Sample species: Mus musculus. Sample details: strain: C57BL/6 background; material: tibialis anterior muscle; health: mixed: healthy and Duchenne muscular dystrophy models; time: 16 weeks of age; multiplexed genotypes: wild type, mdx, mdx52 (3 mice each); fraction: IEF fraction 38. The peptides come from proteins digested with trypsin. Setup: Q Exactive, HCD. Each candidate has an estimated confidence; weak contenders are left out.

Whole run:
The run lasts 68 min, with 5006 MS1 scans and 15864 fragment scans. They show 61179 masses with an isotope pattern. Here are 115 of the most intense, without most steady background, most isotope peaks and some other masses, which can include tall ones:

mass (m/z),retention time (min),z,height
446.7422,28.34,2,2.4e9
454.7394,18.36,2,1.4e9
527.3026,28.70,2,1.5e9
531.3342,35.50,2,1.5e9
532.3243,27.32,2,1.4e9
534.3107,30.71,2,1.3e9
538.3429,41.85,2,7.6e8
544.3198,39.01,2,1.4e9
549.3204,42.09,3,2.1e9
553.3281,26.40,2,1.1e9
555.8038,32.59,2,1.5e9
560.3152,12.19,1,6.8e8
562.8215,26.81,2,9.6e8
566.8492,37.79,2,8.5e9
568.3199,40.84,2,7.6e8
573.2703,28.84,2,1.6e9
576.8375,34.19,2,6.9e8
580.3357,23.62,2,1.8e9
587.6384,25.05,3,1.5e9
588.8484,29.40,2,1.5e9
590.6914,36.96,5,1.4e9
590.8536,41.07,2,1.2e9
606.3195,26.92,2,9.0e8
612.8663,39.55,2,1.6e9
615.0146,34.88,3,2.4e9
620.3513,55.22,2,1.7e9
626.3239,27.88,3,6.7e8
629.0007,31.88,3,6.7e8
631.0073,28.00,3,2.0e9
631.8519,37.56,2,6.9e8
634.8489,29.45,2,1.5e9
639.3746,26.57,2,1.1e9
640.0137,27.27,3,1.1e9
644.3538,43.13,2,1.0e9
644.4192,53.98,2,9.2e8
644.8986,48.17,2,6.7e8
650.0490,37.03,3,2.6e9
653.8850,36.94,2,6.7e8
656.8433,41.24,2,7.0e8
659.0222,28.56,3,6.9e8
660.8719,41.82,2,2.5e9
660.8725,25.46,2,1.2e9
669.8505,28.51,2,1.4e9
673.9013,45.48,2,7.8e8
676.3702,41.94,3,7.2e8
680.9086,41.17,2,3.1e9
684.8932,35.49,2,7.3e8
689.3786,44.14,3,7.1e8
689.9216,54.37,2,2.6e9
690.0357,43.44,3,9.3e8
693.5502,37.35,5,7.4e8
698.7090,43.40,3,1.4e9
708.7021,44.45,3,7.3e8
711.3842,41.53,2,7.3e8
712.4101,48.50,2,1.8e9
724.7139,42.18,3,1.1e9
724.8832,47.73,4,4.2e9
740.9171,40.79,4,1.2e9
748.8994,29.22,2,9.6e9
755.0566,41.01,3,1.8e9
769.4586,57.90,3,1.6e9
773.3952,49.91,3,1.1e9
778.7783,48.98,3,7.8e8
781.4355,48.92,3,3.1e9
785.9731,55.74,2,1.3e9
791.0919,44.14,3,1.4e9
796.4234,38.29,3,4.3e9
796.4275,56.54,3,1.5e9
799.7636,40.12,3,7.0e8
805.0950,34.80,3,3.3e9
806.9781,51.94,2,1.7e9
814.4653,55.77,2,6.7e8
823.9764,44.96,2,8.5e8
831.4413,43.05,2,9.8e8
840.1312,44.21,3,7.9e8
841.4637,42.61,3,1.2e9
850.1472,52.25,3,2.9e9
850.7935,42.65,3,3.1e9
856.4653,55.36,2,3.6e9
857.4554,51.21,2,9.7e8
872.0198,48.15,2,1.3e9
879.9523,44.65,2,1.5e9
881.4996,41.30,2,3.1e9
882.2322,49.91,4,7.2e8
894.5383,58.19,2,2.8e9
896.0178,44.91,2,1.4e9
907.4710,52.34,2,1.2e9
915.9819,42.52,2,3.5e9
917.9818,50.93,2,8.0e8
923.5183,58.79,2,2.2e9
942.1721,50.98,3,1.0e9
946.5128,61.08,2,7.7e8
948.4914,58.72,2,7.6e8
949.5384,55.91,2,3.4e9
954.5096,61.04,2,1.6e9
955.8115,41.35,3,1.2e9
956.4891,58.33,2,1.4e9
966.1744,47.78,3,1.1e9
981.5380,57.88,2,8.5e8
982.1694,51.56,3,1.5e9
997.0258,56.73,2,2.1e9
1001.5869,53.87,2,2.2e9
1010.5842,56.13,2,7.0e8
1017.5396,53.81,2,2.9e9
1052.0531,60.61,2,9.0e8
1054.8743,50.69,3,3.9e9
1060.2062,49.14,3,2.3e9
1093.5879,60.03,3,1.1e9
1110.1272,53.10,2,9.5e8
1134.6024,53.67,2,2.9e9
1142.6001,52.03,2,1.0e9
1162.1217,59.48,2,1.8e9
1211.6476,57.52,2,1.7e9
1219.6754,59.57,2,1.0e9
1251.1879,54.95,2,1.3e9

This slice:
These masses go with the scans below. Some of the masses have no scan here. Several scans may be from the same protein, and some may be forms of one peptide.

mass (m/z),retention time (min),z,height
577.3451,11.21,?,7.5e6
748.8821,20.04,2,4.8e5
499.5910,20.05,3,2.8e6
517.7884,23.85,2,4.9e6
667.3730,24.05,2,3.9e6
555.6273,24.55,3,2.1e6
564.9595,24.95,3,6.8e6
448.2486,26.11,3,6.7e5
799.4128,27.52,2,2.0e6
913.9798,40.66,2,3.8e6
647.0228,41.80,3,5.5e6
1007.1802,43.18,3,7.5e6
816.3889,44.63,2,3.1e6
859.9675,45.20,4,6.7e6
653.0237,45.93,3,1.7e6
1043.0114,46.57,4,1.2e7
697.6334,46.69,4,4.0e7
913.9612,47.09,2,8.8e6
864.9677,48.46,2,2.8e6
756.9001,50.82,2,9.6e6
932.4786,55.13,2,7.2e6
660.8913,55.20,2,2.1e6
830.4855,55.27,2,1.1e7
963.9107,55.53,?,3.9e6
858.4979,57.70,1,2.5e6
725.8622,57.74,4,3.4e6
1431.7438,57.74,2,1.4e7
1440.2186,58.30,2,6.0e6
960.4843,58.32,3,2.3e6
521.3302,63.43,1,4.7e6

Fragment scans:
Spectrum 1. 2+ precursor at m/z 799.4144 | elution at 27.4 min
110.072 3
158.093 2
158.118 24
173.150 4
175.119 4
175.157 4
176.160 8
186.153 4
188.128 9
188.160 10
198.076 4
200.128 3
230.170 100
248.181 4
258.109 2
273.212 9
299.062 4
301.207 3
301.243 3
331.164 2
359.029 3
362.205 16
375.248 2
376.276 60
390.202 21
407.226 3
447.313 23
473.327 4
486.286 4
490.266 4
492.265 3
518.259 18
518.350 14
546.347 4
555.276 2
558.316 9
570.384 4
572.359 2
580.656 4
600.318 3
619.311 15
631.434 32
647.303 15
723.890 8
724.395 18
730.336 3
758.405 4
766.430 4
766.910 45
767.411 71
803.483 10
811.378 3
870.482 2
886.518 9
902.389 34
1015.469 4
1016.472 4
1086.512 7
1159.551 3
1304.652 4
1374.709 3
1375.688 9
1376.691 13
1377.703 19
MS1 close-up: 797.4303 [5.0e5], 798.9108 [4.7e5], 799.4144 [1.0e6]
Annotation: intact tag 230.170 | a1 362.205 | y1 376.276 | b1 390.202 | y2 447.313 | a2 490.266 | b2 518.259 | y3 518.350 | a3 619.311 | y4 631.434 | b3 647.303 | b4-CH4SO 730.336 | p-CH4SO++ 766.910 | p-CH4SO++ isotope 767.411 | y6 803.483 | y7-CH4SO 886.518 | b6-CH4SO 902.389 | b7-CH4SO 1015.469 | b7-CH4SO isotope 1016.472 | b8-CH4SO 1086.512
Interpretation: [TMT6plex]-C[Carbamidomethyl]QEM[Oxidation]GDLAAK[TMT6plex] as its M+1 isotope
Conf.: 0.99
Not ruled out: none in contention
From: Valine--tRNA ligase, mitochondrial (Vars2, Q3U2A8)

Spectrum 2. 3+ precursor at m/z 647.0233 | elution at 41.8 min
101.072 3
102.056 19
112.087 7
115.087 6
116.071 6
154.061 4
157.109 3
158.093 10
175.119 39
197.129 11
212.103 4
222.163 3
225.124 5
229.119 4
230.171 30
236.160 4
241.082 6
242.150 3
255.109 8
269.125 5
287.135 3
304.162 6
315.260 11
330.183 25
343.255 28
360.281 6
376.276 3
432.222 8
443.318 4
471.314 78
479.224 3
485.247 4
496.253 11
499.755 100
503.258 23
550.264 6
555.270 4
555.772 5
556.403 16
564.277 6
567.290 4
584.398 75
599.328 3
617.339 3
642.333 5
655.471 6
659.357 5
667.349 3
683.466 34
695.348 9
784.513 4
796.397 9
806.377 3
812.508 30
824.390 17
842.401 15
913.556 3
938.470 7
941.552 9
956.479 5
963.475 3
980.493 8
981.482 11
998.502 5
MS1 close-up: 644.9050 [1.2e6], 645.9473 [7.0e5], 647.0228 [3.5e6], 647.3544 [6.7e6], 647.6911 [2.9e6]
Annotation: Q immonium 101.072 | E immonium 102.056 | R-NH3 immonium 112.087 | y1-H2O 157.109 | y1-NH3 158.093 | y1 175.119 | int(VE) 229.119 | intact tag 230.171 | int(QL) 242.150 | y2-NH3 287.135 | y2 304.162 | a1 315.260 | y5++ 330.183 | b1 343.255 | y3 432.222 | a2 443.318 | b2 471.314 | y4-H2O 485.247 | int(ELD[Dehydrated]R) 496.253 | y8++ 499.755 | y4 503.258 | y9-H2O++ 555.270 | y9-H2O++ isotope 555.772 | a3 556.403 | y9++ 564.277 | b3 584.398 | y5-NH3 642.333 | a4 655.471 | y5 659.357 | b4 683.466 | a5 784.513 | b5 812.508 | a6 913.556 | b6 941.552 | y8-H2O 980.493 | y8-NH3 981.482 | y8 998.502
Interpretation: [TMT6plex]-IQLVEEELD[Dehydrated]RAQER
Conf.: 0.75
Not ruled out: [TMT6plex]-IQLVEEE[Dehydrated]LDRAQER, probability 0.10
The peaks do not settle the modification site.
From: Tropomyosin alpha-1 chain (Tpm1, P58771) (or a close relative)

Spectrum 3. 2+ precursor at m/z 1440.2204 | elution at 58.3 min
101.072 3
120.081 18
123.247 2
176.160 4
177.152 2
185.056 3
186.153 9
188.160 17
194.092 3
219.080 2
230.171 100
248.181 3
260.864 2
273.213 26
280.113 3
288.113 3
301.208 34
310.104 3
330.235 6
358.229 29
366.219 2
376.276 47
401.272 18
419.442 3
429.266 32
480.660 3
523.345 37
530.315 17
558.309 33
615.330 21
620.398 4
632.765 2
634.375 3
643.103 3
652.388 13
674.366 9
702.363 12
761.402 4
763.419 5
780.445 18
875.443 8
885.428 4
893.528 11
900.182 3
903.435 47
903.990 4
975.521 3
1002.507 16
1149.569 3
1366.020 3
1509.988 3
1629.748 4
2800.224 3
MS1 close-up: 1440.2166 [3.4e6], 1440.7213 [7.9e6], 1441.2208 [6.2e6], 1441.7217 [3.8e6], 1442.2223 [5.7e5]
Annotation: Q immonium 101.072 | F immonium 120.081 | int(SM) 219.080 | intact tag 230.171 | a1 273.213 | b1 301.208 | a2 330.235 | b2 358.229 | y1 376.276 | a3 401.272 | b3 429.266 | y2 523.345 | a4 530.315 | b4 558.309 | b5 615.330 | y3-H2O 634.375 | y3 652.388 | a6 674.366 | b6 702.363 | y4-NH3 763.419 | y4 780.445 | a8 875.443 | b8-H2O 885.428 | y5 893.528 | b8 903.435 | b9 1002.507 | b10 1149.569 | b14 1629.748
Interpretation: [TMT6plex]-AGAEGSSNVFSMFDQTQIQEFK[TMT6plex]
Conf.: 0.99
Not ruled out: none in contention
From: Myosin regulatory light chain 11 (Myl11, P97457)

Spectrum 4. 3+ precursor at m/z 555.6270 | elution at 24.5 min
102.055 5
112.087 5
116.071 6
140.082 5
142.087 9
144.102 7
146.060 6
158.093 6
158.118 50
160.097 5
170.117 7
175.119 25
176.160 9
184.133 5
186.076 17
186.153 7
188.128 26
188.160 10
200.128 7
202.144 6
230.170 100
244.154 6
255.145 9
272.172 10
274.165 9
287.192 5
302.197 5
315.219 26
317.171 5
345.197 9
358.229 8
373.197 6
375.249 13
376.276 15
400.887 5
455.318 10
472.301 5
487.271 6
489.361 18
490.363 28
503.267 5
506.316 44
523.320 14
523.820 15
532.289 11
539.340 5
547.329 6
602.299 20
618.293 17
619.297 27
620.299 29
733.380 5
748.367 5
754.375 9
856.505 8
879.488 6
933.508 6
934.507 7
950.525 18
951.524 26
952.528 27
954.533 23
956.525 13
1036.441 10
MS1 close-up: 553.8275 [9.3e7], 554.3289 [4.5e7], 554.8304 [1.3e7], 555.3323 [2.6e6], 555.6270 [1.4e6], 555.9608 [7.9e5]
Annotation: E immonium 102.055 | R-NH3 immonium 112.087 | y1-NH3 158.093 | y1 175.119 | intact tag 230.170 | y2-NH3 255.145 | y2 272.172 | y3++ 315.219 | b1 358.229 | b2 487.271 | y6++ 532.289 | b3 602.299 | b6 1036.441
Interpretation: [TMT6plex]-QEDEW[Trp->Kynurenin]DK[TMT6plex]PR
Conf.: 0.40
Not ruled out: none in contention
From: Prolyl 4-hydroxylase subunit alpha-1 (P4ha1, Q60715), if the peptide is right

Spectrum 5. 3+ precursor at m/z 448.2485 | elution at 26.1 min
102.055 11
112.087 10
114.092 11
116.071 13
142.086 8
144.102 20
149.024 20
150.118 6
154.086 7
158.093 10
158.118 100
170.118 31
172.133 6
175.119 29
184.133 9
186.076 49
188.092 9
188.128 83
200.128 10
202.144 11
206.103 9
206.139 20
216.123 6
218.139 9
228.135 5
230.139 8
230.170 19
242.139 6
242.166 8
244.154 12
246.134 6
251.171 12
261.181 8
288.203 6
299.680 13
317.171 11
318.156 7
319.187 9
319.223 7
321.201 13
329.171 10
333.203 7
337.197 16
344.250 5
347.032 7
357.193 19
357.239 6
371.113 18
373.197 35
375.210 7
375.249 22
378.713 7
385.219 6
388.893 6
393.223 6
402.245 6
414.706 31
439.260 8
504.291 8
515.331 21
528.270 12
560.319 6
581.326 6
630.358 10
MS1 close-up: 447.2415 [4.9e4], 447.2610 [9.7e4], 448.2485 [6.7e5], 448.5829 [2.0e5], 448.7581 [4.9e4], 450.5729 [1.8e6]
Annotation: R-NH3 immonium 112.087 | y1-NH3 158.093 | y1 175.119 | intact tag 230.170 | b2++ 242.166 | y2 288.203 | b3++ 299.680 | b4++ 357.193 | y6++ 373.197 | y3-NH3 385.219 | y3 402.245 | b5++ 414.706 | y4 515.331 | b7++ 528.270 | b3-NH3 581.326 | y5 630.358
Interpretation: [TMT6plex]-PRDDDLNLR
Conf.: 0.99
Not ruled out: none in contention
From: Collagen alpha-2(VI) chain (Col6a2, Q02788)

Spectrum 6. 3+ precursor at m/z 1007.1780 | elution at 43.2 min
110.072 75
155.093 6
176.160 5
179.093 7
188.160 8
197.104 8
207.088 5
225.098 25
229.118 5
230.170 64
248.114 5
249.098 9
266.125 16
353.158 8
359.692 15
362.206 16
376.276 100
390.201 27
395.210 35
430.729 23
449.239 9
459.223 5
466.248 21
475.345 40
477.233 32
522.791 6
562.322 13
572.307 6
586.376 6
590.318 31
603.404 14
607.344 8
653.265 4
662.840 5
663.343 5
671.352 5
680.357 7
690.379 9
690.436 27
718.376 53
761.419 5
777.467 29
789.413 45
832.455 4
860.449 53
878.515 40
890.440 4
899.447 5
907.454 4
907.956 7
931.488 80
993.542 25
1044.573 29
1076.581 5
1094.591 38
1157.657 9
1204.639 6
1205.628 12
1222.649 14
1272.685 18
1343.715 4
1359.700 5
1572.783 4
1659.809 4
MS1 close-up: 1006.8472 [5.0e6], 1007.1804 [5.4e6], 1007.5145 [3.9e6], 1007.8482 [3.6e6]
Annotation: H immonium 110.072 | int(SH-CO) 197.104 | int(SH-H2O) 207.088 | int(SH) 225.098 | int(LD) 229.118 | intact tag 230.170 | int(HQ) 266.125 | int(SHQ) 353.158 | a1 362.206 | y1 376.276 | b1 390.201 | a2 449.239 | b2-H2O 459.223 | y2 475.345 | b2 477.233 | a3 562.322 | b3-H2O 572.307 | y3-NH3 586.376 | b3 590.318 | y3 603.404 | y10-H2O++ 671.352 | y10++ 680.357 | a4 690.379 | y4 690.436 | b4 718.376 | a5 761.419 | y5 777.467 | b5 789.413 | a6 832.455 | b6 860.449 | y6 878.515 | b15-NH3++ 890.440 | b7 931.488 | y7 993.542 | b8 1044.573 | y8-H2O 1076.581 | y8 1094.591 | b9 1157.657 | y9-H2O 1204.639 | y9-NH3 1205.628 | y9 1222.649 | b10 1272.685 | b11 1343.715 | y10 1359.700 | b13 1572.783 | b14 1659.809
Interpretation: [TMT6plex]-C[Carbamidomethyl]SLQAAAILDANDSHQTDTSSQVK[TMT6plex] as its M+1 isotope
Conf.: 0.90
Not ruled out: [TMT6plex]-C[Carbamidomethyl]SLQAAAILDAN[Deamidated]DSHQTDTSSQVK[TMT6plex], probability 0.10
The 1 Da shift has two readings: isotope or deamidation.
From: Signal recognition particle subunit SRP68 (Srp68, Q8BMA6)

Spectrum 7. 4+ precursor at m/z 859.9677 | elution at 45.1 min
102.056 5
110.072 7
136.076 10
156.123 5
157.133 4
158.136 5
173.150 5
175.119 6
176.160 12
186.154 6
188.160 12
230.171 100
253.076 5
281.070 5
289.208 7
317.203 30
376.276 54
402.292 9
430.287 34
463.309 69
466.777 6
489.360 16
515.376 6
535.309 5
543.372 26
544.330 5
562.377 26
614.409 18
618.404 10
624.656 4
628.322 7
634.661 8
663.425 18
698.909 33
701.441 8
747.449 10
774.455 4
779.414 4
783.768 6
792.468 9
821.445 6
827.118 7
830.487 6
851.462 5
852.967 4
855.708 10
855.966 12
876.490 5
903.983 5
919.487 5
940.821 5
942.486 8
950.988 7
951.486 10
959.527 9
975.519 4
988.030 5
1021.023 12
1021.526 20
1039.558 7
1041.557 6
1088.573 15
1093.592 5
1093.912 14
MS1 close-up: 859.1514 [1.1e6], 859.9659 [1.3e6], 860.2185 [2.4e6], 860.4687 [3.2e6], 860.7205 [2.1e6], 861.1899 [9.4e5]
Annotation: E immonium 102.056 | Y immonium 136.076 | intact tag 230.171 | a1 289.208 | b1 317.203 | y1 376.276 | a2 402.292 | b2 430.287 | y2 489.360 | a3 515.376 | b3 543.372 | b4 614.409 | y3 618.404 | y7++ 698.909 | b5 701.441 | y4 747.449 | int(K[TMT6plex]YEE) 779.414 | y13+++ 783.768 | b6 830.487 | p-NH3++++ 855.708 | p-NH3++++ isotope 855.966 | y5 876.490 | b7 959.527 | b14++ 1021.023 | b14++ isotope 1021.526 | y6 1039.558 | b8 1088.573
Interpretation: [TMT6plex]-SLIASEEEYSTK[TMT6plex]EDK[TMT6plex]YEEEIK[TMT6plex]
Conf.: 0.99
Not ruled out: none in contention
From: a variant or close relative of Tropomyosin alpha-1 chain (Tpm1, P58771)

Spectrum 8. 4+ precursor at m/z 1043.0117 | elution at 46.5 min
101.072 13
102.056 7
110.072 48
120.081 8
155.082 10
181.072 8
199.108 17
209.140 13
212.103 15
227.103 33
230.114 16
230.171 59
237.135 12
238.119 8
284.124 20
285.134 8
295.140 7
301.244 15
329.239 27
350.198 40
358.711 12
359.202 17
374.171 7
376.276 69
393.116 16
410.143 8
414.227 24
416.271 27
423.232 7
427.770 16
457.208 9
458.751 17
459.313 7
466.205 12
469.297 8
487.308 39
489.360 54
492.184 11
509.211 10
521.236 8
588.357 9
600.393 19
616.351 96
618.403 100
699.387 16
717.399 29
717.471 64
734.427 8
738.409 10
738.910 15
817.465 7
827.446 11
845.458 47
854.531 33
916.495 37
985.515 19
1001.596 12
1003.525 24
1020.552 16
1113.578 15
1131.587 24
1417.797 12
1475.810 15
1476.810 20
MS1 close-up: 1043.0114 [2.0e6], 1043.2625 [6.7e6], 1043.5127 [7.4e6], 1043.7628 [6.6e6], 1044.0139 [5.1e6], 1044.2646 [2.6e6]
Annotation: Q immonium 101.072 | E immonium 102.056 | H immonium 110.072 | F immonium 120.081 | int(GP) 155.082 | int(PE-CO) 199.108 | int(HV-CO) 209.140 | int(GPG) 212.103 | int(PE) 227.103 | int(TQ) 230.114 | intact tag 230.171 | int(HV) 237.135 | int(PEG) 284.124 | int(FH) 285.134 | a1 301.244 | b1 329.239 | int(PEF) 374.171 | y1 376.276 | b2 416.271 | y5++ 427.770 | a3 459.313 | b3-H2O 469.297 | b3 487.308 | y2 489.360 | a4 588.357 | y3-H2O 600.393 | b4 616.351 | y3 618.403 | b5-H2O 699.387 | b5 717.399 | y4 717.471 | y10++ 738.409 | y10++ isotope 738.910 | a6 817.465 | b6-H2O 827.446 | b6 845.458 | y5 854.531 | b7 916.495 | b8-H2O 985.515 | y6 1001.596 | b8 1003.525 | b9-H2O 1113.578 | b9 1131.587 | y10 1475.810 | y10 isotope 1476.810
Interpretation: [TMT6plex]-VSAETQASQPEGPGTGPM[Oxidation]EEGHEAAPEFTFHVEIK[TMT6plex]
Conf.: 0.90
Not ruled out: none in contention
From: Microtubule-associated protein tau (Mapt, P10637)

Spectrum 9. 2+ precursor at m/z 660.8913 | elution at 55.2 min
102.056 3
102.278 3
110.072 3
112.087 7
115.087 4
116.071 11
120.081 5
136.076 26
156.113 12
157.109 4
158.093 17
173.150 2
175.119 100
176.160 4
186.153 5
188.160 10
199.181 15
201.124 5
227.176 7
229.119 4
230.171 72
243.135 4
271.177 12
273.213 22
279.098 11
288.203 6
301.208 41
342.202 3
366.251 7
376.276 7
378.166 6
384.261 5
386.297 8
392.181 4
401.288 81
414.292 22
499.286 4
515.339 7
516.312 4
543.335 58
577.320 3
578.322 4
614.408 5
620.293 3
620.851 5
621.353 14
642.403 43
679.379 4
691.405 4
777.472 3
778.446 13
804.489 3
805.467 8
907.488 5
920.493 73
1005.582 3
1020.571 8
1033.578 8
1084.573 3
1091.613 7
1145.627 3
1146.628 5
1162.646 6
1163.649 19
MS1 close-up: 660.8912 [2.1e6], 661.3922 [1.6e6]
Annotation: E immonium 102.056 | R-NH3 immonium 112.087 | Y immonium 136.076 | y1-H2O 157.109 | y1-NH3 158.093 | y1 175.119 | int(LI-CO) 199.181 | int(EV-CO) 201.124 | int(LI) 227.176 | int(EV) 229.119 | intact tag 230.171 | int(LE) 243.135 | y2-NH3 271.177 | a1 273.213 | int(YD) 279.098 | y2 288.203 | b1 301.208 | int(LEV) 342.202 | int(VYD) 378.166 | y3-NH3 384.261 | a2 386.297 | int(EVY) 392.181 | y3 401.288 | b2 414.292 | y4-NH3 499.286 | a3 515.339 | y4 516.312 | b3 543.335 | a4 614.408 | b4 642.403 | y5 679.379 | a5 777.472 | y6 778.446 | b5 805.467 | y7 907.488 | b6 920.493 | a7 1005.582 | y8 1020.571 | b7 1033.578
Interpretation: [TMT6plex]-ALEVYDLIR
Conf.: 0.99
Not ruled out: none in contention
From: Cytosolic iron-sulfur assembly component 2A (Ciao2a, Q9DCL2)

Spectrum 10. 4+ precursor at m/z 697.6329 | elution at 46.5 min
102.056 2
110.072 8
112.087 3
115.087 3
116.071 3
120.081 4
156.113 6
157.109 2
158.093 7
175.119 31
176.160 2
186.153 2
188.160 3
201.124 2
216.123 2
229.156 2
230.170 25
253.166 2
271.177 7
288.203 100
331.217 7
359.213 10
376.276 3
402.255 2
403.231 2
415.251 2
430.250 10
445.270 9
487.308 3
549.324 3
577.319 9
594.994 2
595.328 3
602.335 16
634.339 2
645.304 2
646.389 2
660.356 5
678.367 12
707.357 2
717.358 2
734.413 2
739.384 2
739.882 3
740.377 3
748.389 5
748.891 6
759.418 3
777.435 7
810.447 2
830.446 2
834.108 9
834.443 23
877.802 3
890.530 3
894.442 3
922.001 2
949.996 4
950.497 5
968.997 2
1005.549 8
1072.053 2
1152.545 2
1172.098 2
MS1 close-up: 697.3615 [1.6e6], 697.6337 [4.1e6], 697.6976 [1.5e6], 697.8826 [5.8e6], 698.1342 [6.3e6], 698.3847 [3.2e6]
Annotation: E immonium 102.056 | R-NH3 immonium 112.087 | F immonium 120.081 | y1-H2O 157.109 | y1-NH3 158.093 | y1 175.119 | int(TV) 201.124 | intact tag 230.170 | y2-NH3 271.177 | y2 288.203 | a1 331.217 | b1 359.213 | a2 402.255 | y3 403.231 | b2 430.250 | y5++ 445.270 | int(K[TMT6plex]E) 487.308 | a3 549.324 | b3 577.319 | y13+++ 594.994 | y13+++ isotope 595.328 | int(K[TMT6plex]ED) 602.335 | b4-H2O 660.356 | b4 678.367 | b5-H2O 759.418 | b5 777.435 | b18+++ 834.108 | b18+++ isotope 834.443 | b15++ 949.996 | b15++ isotope 950.497 | b7 1005.549
Interpretation: [TMT6plex]-EAFTVIDQNRDGIID[Dehydrated]K[TMT6plex]EDLR
Conf.: 0.40
Not ruled out: [TMT6plex]-EAFTVIDQNRD[Dehydrated]GIIDK[TMT6plex]EDLR, probability 0.40
The peaks do not settle the modification site.
From: Myosin regulatory light chain 11 (Myl11, P97457), if the peptide is right

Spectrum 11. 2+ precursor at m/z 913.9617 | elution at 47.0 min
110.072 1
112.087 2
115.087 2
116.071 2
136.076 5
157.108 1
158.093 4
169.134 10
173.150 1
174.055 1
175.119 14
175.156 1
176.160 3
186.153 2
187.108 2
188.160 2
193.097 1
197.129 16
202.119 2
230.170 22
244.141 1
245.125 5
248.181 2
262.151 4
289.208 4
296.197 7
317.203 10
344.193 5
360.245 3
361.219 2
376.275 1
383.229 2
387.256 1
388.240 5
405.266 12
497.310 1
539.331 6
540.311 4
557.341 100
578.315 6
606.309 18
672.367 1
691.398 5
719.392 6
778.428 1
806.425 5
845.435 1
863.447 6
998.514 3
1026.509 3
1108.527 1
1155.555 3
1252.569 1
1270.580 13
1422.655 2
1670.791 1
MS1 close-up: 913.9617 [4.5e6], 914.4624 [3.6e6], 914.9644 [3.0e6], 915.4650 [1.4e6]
Annotation: R-NH3 immonium 112.087 | Y immonium 136.076 | y1-H2O 157.108 | y1-NH3 158.093 | int(PV-CO) 169.134 | y1 175.119 | int(VS) 187.108 | int(PV) 197.129 | intact tag 230.170 | y2-H2O 244.141 | y2-NH3 245.125 | y2 262.151 | a1 289.208 | int(PVV) 296.197 | b1 317.203 | y3-NH3 344.193 | a2 360.245 | y3 361.219 | int(PVVS) 383.229 | b2 388.240 | y5-H2O 539.331 | y5-NH3 540.311 | y5 557.341 | a3 578.315 | b3 606.309 | y6 672.367 | a4 691.398 | b4 719.392 | a5 778.428 | b5 806.425 | b6-H2O 845.435 | b6 863.447 | a7 998.514 | b7 1026.509 | y10 1108.527 | b8 1155.555 | b9-H2O 1252.569 | b9 1270.580 | y12-NH3 1422.655
Interpretation: [TMT6plex]-SAW[Dioxidation]LSGYEDPVVSR
Conf.: 0.90
Not ruled out: none in contention
From: Prolyl 4-hydroxylase subunit alpha-1 (P4ha1, Q60715)

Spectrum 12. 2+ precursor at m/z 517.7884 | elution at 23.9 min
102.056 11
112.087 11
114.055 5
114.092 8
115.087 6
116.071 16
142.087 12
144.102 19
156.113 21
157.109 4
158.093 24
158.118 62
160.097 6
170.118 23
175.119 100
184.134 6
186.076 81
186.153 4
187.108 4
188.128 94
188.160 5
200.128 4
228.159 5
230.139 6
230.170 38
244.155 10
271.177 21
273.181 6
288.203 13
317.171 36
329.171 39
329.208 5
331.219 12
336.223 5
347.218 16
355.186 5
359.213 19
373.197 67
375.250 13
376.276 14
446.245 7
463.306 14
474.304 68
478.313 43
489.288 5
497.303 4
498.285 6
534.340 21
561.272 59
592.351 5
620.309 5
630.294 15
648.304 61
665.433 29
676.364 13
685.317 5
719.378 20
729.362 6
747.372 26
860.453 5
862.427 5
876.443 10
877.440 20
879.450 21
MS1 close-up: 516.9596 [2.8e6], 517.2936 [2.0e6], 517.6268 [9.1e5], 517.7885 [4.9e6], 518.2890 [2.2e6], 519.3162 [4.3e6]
Annotation: E immonium 102.056 | R-NH3 immonium 112.087 | y1-H2O 157.109 | y1-NH3 158.093 | y1 175.119 | intact tag 230.170 | y2-NH3 271.177 | y2 288.203 | a1 331.219 | b1 359.213 | b2 446.245 | y4 474.304 | b3 561.272 | a4 620.309 | b4-H2O 630.294 | b4 648.304 | y6 676.364 | a5 719.378 | b5-H2O 729.362 | b5 747.372 | b6 860.453
Interpretation: [TMT6plex]-ESDSVLR
Conf.: 0.99
Not ruled out: none in contention
From: Aspartate aminotransferase, cytoplasmic (Got1, P05201)

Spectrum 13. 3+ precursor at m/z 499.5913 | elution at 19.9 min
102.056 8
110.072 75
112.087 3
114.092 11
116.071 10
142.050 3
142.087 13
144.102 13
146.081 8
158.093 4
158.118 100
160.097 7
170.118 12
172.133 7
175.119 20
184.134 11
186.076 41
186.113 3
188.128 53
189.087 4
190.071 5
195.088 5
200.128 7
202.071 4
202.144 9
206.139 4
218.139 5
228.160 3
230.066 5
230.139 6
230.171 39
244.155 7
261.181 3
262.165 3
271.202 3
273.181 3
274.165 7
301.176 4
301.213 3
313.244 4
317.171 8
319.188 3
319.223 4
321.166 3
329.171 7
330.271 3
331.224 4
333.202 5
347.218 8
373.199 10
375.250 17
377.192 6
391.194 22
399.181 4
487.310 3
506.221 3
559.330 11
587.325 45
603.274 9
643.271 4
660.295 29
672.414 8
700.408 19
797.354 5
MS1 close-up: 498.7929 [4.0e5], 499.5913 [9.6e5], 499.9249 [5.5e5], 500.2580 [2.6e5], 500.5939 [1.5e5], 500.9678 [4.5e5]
Annotation: E immonium 102.056 | H immonium 110.072 | R-NH3 immonium 112.087 | y1-NH3 158.093 | y1 175.119 | intact tag 230.171 | y3 391.194 | y7++ 399.181 | y4 506.221 | a2 559.330 | b2 587.325 | y5 603.274 | y6-NH3 643.271 | y6 660.295 | a3 672.414 | b3 700.408 | y7 797.354
Interpretation: [TMT6plex]-EK[Succinyl]LHGPDSER
Conf.: 0.85
Not ruled out: none in contention
From: Protein kinase C and casein kinase II substrate protein 3 (Pacsin3, Q99JB8)

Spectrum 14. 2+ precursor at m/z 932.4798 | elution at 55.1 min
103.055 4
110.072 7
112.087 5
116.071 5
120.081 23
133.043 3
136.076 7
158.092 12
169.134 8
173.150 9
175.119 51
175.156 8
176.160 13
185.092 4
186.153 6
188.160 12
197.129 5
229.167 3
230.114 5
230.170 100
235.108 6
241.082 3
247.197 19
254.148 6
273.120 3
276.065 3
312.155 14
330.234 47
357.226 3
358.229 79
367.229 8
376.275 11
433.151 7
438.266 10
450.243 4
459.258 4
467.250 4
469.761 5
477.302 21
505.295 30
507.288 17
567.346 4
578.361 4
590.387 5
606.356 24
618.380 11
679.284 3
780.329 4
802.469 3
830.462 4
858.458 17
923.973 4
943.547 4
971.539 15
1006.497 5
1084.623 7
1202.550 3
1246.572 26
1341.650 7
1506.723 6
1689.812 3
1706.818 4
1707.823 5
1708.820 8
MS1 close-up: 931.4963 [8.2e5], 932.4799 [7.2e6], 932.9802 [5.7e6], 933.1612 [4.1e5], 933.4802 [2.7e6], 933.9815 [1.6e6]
Annotation: R-NH3 immonium 112.087 | F immonium 120.081 | C(cam) immonium 133.043 | y1-NH3 158.092 | y1 175.119 | int(TQ) 230.114 | intact tag 230.170 | int(E[Dehydrated]E) 241.082 | y2-NH3 273.120 | int(C[Carbamidomethyl]D) 276.065 | a1 330.234 | b1 358.229 | y3-NH3 433.151 | int(LE[Dehydrated]EL) 467.250 | a2 477.302 | b2 505.295 | a3 590.387 | b3 618.380 | y5 679.284 | y6 780.329 | a5 830.462 | b5 858.458 | a6 943.547 | b6 971.539 | y8 1006.497 | b7 1084.623 | y10 1246.572 | y11-H2O 1341.650 | y12 1506.723
Interpretation: [TMT6plex]-QFLE[Dehydrated]ELLTTQC[Carbamidomethyl]DR
Conf.: 0.45
Not ruled out: [TMT6plex]-QFLEE[Dehydrated]LLTTQC[Carbamidomethyl]DR, probability 0.45
The peaks do not settle the modification site.
From: Myosin regulatory light chain 11 (Myl11, P97457)

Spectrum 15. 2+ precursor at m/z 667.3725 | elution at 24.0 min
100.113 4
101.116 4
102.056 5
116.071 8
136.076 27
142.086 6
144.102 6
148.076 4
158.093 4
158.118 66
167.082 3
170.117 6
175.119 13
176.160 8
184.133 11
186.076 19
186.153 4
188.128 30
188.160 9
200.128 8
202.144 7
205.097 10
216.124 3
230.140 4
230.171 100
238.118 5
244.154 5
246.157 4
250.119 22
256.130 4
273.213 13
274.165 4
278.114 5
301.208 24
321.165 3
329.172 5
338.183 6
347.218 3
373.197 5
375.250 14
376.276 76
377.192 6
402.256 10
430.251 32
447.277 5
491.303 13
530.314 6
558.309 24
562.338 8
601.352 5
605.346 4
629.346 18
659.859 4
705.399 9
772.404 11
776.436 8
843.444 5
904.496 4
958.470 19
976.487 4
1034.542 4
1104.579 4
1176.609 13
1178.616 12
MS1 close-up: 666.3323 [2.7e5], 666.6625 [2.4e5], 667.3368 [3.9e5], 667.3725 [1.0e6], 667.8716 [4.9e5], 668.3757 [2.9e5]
Annotation: E immonium 102.056 | intact tag 230.171 | a1 273.213 | b1 301.208 | y1 376.276 | a2 402.256 | b2 430.251 | y2 491.303 | a3 530.314 | b3 558.309 | y3 562.338 | a4 601.352 | b4 629.346 | y4 705.399 | b5 772.404 | y5 776.436 | b6 843.444 | y6 904.496 | b7 958.470
Interpretation: [TMT6plex]-AEQAE[Methyl]ADK[TMT6plex]
Conf.: 0.90
Not ruled out: none in contention
From: Tropomyosin alpha-1 chain (Tpm1, P58771) (or a close relative)

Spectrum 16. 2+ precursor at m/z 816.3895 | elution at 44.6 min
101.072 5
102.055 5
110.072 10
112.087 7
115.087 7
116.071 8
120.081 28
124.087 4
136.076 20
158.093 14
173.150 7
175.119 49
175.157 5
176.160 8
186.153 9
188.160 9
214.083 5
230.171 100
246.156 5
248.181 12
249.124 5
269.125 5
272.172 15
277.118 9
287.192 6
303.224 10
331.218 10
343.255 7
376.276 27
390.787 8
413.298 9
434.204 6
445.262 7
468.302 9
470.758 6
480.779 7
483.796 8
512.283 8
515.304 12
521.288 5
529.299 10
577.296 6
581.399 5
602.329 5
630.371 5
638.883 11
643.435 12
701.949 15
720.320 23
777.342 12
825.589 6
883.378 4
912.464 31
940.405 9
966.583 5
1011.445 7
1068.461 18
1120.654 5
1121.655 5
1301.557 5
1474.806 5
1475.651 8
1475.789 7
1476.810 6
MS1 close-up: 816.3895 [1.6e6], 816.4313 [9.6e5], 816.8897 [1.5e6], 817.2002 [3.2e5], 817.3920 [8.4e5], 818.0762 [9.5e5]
Annotation: E immonium 102.055 | R-NH3 immonium 112.087 | F immonium 120.081 | Y immonium 136.076 | y1-NH3 158.093 | y1 175.119 | intact tag 230.171 | a1 303.224 | b1 331.218 | y3-NH3 434.204 | b2 445.262 | a3 577.296 | b4 720.320 | b5 777.342 | y8 912.464 | b6 940.405 | b7 1011.445 | b8 1068.461 | y11 1301.557
Interpretation: [TMT6plex]-TNC[Carbamidomethyl]DGYAGLFER
Conf.: 0.99
Not ruled out: none in contention
From: Kyphoscoliosis peptidase (Ky, Q8C8H8)

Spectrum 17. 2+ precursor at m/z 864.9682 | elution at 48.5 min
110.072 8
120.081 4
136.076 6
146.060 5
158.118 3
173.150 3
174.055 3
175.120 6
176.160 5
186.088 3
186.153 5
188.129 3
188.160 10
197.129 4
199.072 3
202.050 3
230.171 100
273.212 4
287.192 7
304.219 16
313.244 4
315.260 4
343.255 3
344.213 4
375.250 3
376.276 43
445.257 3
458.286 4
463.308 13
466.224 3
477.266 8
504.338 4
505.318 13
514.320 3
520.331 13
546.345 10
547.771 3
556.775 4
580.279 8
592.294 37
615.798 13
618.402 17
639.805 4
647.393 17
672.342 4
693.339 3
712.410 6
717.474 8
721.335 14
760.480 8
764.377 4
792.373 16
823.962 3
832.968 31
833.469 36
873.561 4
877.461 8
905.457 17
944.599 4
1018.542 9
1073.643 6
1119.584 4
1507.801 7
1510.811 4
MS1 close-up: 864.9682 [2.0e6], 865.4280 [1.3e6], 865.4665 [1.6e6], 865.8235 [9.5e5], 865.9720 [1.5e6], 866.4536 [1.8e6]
Annotation: intact tag 230.171 | b1 287.192 | y1 376.276 | y2 463.308 | b2 477.266 | y3-CH4SO 546.345 | b3 592.294 | y4-CH4SO 647.393 | a4 693.339 | b4 721.335 | y5-CH4SO 760.480 | a5 764.377 | b5 792.373 | p-CH4SO++ 832.968 | p-CH4SO++ isotope 833.469 | y6-CH4SO 873.561 | a6 877.461 | b6 905.457 | y7-CH4SO 944.599 | b7 1018.542 | y8-CH4SO 1073.643 | b8 1119.584
Interpretation: [TMT6plex]-GW[Trp->Kynurenin]DEALLTM[Oxidation]SK[TMT6plex]
Conf.: 0.90
Not ruled out: none in contention
From: Peptidyl-prolyl cis-trans isomerase FKBP3 (Fkbp3, Q62446)

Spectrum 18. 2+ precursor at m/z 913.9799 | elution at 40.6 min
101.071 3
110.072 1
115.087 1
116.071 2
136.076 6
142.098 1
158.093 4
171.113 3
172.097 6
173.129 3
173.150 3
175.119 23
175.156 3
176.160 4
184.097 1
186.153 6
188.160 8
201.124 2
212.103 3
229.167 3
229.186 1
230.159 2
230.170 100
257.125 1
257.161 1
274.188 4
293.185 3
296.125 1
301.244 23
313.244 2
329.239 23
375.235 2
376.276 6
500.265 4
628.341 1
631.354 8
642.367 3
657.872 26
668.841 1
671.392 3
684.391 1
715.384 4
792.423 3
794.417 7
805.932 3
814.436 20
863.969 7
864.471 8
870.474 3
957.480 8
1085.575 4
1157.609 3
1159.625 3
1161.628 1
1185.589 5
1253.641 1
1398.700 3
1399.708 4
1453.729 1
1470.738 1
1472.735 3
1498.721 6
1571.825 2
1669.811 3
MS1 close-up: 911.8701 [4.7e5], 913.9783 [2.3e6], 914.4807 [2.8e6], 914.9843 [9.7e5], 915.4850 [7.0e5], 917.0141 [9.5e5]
Annotation: Q immonium 101.071 | Y immonium 136.076 | y1-NH3 158.093 | y1 175.119 | intact tag 230.170 | int(GAQ) 257.125 | y2-NH3 257.161 | y2 274.188 | a1 301.244 | b1 329.239 | y3 375.235 | y6 631.354 | b4 642.367 | y7 794.417 | b5 870.474 | y8 957.480 | y9 1185.589 | y12 1498.721
Interpretation: [TMT6plex]-VPTDK[Succinyl]YYGAQTVR
Conf.: 0.90
Not ruled out: none in contention
From: Fumarate hydratase, mitochondrial (Fh, P97807)

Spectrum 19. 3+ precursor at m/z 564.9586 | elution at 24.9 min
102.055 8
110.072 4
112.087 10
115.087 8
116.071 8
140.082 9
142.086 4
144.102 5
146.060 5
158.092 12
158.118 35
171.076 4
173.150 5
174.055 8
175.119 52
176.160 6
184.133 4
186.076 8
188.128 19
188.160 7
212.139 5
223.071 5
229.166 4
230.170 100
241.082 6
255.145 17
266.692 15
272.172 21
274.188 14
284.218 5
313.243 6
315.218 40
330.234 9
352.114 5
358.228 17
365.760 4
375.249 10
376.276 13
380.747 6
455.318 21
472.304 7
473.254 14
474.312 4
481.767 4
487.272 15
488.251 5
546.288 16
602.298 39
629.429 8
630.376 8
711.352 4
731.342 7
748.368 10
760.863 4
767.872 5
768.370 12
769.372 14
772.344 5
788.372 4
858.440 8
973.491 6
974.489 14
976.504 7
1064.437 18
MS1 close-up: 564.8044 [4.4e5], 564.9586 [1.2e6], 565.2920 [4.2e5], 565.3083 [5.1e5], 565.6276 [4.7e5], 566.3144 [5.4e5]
Annotation: E immonium 102.055 | R-NH3 immonium 112.087 | y1-NH3 158.092 | y1 175.119 | intact tag 230.170 | y2-NH3 255.145 | y2 272.172 | y3++ 315.218 | a1 330.234 | b1 358.228 | y5-NH3++ 473.254 | y5++ 481.767 | b2 487.272 | y6++ 546.288 | b3 602.298 | y3 629.429 | b7++ 711.352 | b4 731.342 | b6 1064.437
Interpretation: [TMT6plex]-QEDEW[Dioxidation]DK[TMT6plex]PR
Conf.: 0.90
Not ruled out: none in contention
From: Prolyl 4-hydroxylase subunit alpha-1 (P4ha1, Q60715)

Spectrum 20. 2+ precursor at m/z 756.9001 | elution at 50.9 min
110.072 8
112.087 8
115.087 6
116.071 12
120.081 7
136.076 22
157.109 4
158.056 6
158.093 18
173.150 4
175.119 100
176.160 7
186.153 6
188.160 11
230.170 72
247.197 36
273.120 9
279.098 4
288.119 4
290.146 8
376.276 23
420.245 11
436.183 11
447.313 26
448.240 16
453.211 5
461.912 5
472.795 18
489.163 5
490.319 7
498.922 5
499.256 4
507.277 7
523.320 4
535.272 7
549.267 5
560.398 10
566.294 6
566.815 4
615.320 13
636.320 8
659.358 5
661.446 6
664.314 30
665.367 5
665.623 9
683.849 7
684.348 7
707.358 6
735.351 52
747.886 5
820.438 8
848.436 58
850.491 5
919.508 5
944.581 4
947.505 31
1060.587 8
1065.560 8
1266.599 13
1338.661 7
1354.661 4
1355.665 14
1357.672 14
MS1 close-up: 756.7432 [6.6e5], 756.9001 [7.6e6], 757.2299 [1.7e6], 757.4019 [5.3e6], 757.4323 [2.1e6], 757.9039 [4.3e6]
Annotation: R-NH3 immonium 112.087 | Y immonium 136.076 | y1-H2O 157.109 | y1-NH3 158.093 | y1 175.119 | intact tag 230.170 | y2-NH3 273.120 | int(YD) 279.098 | int(SEA) 288.119 | y2 290.146 | a1 420.245 | y3-NH3 436.183 | b1 448.240 | y3 453.211 | a2 507.277 | b2 535.272 | y4-NH3 549.267 | y4 566.294 | a3 636.320 | b3 664.314 | y5 665.367 | a4 707.358 | b4 735.351 | a5 820.438 | b5 848.436 | a6 919.508 | b6 947.505 | b7 1060.587 | y9 1065.560
Interpretation: [TMT6plex]-W[Dioxidation]SEALVLYDR
Conf.: 0.90
Not ruled out: none in contention
From: Signal recognition particle subunit SRP68 (Srp68, Q8BMA6)

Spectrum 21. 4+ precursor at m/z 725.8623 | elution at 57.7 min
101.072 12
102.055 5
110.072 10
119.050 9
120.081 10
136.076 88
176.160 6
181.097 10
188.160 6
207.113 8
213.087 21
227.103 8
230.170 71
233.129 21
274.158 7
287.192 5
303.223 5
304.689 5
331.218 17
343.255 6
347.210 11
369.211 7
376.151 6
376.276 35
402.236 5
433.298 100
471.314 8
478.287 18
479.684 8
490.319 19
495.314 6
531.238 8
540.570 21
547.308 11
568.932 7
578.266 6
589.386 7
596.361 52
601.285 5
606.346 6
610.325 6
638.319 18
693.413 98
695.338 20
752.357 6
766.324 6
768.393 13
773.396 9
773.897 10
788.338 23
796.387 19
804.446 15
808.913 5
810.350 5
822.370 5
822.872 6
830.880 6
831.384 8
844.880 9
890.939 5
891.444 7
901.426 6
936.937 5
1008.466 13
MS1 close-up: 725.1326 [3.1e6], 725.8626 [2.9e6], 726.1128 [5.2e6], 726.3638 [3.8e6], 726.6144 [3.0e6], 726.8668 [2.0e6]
Annotation: Q immonium 101.072 | F immonium 120.081 | Y immonium 136.076 | int(PD) 213.087 | intact tag 230.170 | a1 303.223 | b1 331.218 | y4++ 347.210 | int(PDY) 376.151 | y1 376.276 | y2 433.298 | b2 478.287 | y3 596.361 | a3 610.325 | b3 638.319 | y4 693.413 | b4 695.338 | a5 768.393 | y11++ 773.396 | y11++ isotope 773.897 | b5 796.387 | y5-NH3 804.446 | y12++ 808.913 | b7 1008.466
Interpretation: [TMT6plex]-TFC[Carbamidomethyl]GTPDYIAPEIIAYQPYGK[TMT6plex] plus a calcium ion in place of two protons (+37.947 Da), site not determined
Conf.: 0.90
Not ruled out: none in contention
From: Protein kinase C (Prkca, Q4VA93) (or a close relative)

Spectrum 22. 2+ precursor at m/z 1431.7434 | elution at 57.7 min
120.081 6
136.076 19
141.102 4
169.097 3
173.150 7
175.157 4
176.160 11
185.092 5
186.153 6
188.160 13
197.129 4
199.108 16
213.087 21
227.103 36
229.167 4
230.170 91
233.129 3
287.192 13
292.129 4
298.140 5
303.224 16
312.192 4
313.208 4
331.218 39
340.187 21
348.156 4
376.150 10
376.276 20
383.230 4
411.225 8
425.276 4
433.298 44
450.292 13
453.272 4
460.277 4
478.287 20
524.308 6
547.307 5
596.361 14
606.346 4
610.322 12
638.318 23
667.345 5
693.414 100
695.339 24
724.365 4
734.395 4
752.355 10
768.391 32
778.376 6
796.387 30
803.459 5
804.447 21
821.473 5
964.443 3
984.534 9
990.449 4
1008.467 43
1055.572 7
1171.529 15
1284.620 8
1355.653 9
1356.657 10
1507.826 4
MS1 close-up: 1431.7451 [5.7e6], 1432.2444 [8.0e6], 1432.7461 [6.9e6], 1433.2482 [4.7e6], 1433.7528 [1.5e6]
Against scan 21, the neutral mass is about 37.95 Da lighter. Recurring here: that scan's b3, b4, b5, b7, y1, y2, y3 and y4.
Annotation: F immonium 120.081 | Y immonium 136.076 | int(AP-CO) 141.102 | int(AP) 169.097 | int(PD-CO) 185.092 | int(TP) 199.108 | int(PD) 213.087 | int(PE) 227.103 | intact tag 230.170 | int(YQ) 292.129 | int(APE) 298.140 | a1 303.224 | b1 331.218 | int(PEI) 340.187 | int(PDY) 376.150 | y1 376.276 | int(IAPE) 411.225 | y2 433.298 | a2 450.292 | int(PEII) 453.272 | b2-H2O 460.277 | b2 478.287 | int(PEIIA) 524.308 | y3 596.361 | a3 610.322 | b3 638.318 | a4 667.345 | y4 693.414 | b4 695.339 | a5 768.391 | b5-H2O 778.376 | b5 796.387 | y5-NH3 804.447 | y5 821.473 | y6 984.534 | b7-H2O 990.449 | b7 1008.467 | y7 1055.572 | b8 1171.529 | b9 1284.620 | b10 1355.653 | b10 isotope 1356.657 | y11 1507.826
Interpretation: [TMT6plex]-TFC[Carbamidomethyl]GTPDYIAPEIIAYQPYGK[TMT6plex]
Conf.: 0.99
Not ruled out: none in contention
From: Protein kinase C (Prkca, Q4VA93) (or a close relative)

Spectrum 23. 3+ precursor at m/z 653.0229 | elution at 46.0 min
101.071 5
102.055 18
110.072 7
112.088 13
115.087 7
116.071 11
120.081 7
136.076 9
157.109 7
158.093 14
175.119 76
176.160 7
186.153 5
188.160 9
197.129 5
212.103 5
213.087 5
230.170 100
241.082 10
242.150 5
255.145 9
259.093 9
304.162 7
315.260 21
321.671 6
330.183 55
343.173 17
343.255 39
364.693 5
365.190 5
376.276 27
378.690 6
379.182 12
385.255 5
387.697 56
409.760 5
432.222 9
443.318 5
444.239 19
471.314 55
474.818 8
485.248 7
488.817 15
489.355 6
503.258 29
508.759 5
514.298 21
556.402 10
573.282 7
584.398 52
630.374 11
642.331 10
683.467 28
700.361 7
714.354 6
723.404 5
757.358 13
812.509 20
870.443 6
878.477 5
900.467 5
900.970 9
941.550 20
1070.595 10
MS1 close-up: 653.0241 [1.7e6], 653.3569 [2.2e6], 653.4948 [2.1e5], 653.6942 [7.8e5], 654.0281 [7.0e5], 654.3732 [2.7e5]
Annotation: Q immonium 101.071 | E immonium 102.055 | R-NH3 immonium 112.088 | y1-H2O 157.109 | y1-NH3 158.093 | y1 175.119 | intact tag 230.170 | int(EE-H2O) 241.082 | int(QL) 242.150 | int(EE) 259.093 | y2 304.162 | a1 315.260 | y5-NH3++ 321.671 | y5++ 330.183 | int(DRA) 343.173 | b1 343.255 | y6-H2O++ 378.690 | y6-NH3++ 379.182 | y6++ 387.697 | y3 432.222 | a2 443.318 | y7++ 444.239 | b2 471.314 | y4-H2O 485.248 | y4 503.258 | y8++ 508.759 | a3 556.402 | y9++ 573.282 | b3 584.398 | y5-NH3 642.331 | b4 683.467 | y6-NH3 757.358 | b5 812.509 | y7-NH3 870.443 | b6 941.550 | b7 1070.595
Interpretation: [TMT6plex]-IQLVEEELDRAQER
Conf.: 0.99
Not ruled out: none in contention
From: Tropomyosin alpha-1 chain (Tpm1, P58771) (or a close relative)

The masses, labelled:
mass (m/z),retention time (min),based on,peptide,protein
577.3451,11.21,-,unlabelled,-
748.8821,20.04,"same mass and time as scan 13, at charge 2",[TMT6plex]-EK[Succinyl]LHGPDSER,Pacsin3
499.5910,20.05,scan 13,[TMT6plex]-EK[Succinyl]LHGPDSER,Pacsin3
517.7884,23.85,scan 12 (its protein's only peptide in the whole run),[TMT6plex]-ESDSVLR,Got1 (rests on one peptide)
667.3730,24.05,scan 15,[TMT6plex]-AEQAE[Methyl]ADK[TMT6plex],Tpm1 (or a close relative)
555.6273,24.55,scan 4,[TMT6plex]-QEDEW[Trp->Kynurenin]DK[TMT6plex]PR (only a guess),"P4ha1, if the peptide is right"
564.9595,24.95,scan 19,[TMT6plex]-QEDEW[Dioxidation]DK[TMT6plex]PR,P4ha1
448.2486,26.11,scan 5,[TMT6plex]-PRDDDLNLR,Col6a2
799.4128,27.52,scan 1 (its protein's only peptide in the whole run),[TMT6plex]-C[Carbamidomethyl]QEM[Oxidation]GDLAAK[TMT6plex] as its M+1 isotope,Vars2 (rests on one peptide)
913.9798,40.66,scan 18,[TMT6plex]-VPTDK[Succinyl]YYGAQTVR,Fh
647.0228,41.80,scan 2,[TMT6plex]-IQLVEEELD[Dehydrated]RAQER (site uncertain),Tpm1 (or a close relative)
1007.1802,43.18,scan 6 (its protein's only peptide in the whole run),[TMT6plex]-C[Carbamidomethyl]SLQAAAILDANDSHQTDTSSQVK[TMT6plex] as its M+1 isotope,Srp68 (rests on one peptide)
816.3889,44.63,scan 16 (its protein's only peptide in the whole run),[TMT6plex]-TNC[Carbamidomethyl]DGYAGLFER,Ky (rests on one peptide)
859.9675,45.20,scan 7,[TMT6plex]-SLIASEEEYSTK[TMT6plex]EDK[TMT6plex]YEEEIK[TMT6plex],a variant or close relative of Tpm1
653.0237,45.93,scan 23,[TMT6plex]-IQLVEEELDRAQER,Tpm1 (or a close relative)
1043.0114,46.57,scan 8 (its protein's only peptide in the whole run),[TMT6plex]-VSAETQASQPEGPGTGPM[Oxidation]EEGHEAAPEFTFHVEIK[TMT6plex],Mapt (rests on one peptide)
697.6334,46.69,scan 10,[TMT6plex]-EAFTVIDQNRDGIID[Dehydrated]K[TMT6plex]EDLR (only a guess),"Myl11, if the peptide is right"
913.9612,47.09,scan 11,[TMT6plex]-SAW[Dioxidation]LSGYEDPVVSR,P4ha1
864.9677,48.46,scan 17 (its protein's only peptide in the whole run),[TMT6plex]-GW[Trp->Kynurenin]DEALLTM[Oxidation]SK[TMT6plex],Fkbp3 (rests on one peptide)
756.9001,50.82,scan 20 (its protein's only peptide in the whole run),[TMT6plex]-W[Dioxidation]SEALVLYDR,Srp68 (rests on one peptide)
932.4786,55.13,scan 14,[TMT6plex]-QFLE[Dehydrated]ELLTTQC[Carbamidomethyl]DR (site uncertain),Myl11
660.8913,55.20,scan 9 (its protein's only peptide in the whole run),[TMT6plex]-ALEVYDLIR,Ciao2a (rests on one peptide)
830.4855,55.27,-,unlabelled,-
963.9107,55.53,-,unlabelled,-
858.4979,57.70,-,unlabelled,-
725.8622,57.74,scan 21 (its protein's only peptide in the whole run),[TMT6plex]-TFC[Carbamidomethyl]GTPDYIAPEIIAYQPYGK[TMT6plex] with a calcium ion in place of two protons (+37.947 Da) (unlocalised),Prkca (or a close relative) (rests on one peptide)
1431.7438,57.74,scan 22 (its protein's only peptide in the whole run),[TMT6plex]-TFC[Carbamidomethyl]GTPDYIAPEIIAYQPYGK[TMT6plex],Prkca (or a close relative) (rests on one peptide)
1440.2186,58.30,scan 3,[TMT6plex]-AGAEGSSNVFSMFDQTQIQEFK[TMT6plex],Myl11
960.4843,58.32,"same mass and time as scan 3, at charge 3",[TMT6plex]-AGAEGSSNVFSMFDQTQIQEFK[TMT6plex],Myl11
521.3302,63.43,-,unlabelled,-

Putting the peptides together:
- Scans 2, 7, 15 and 23: 3 peptides of Tropomyosin alpha-1 chain (Tpm1, P58771) or of its close relatives.
- Scans 3 and 14: 2 peptides of Myosin regulatory light chain 11 (Myl11, P97457). These scans cover residues 10-31 and 118-130 of its 169 residues. Scan 10 may belong here too.
- Scans 6 and 20: 2 peptides of Signal recognition particle subunit SRP68 (Srp68, Q8BMA6). These scans cover residues 478-487 and 524-547 of its 625 residues.
- Scans 11 and 19: 2 peptides of Prolyl 4-hydroxylase subunit alpha-1 (P4ha1, Q60715). These scans cover residues 328-336 and 383-396 of its 534 residues. Scan 4 may belong here too.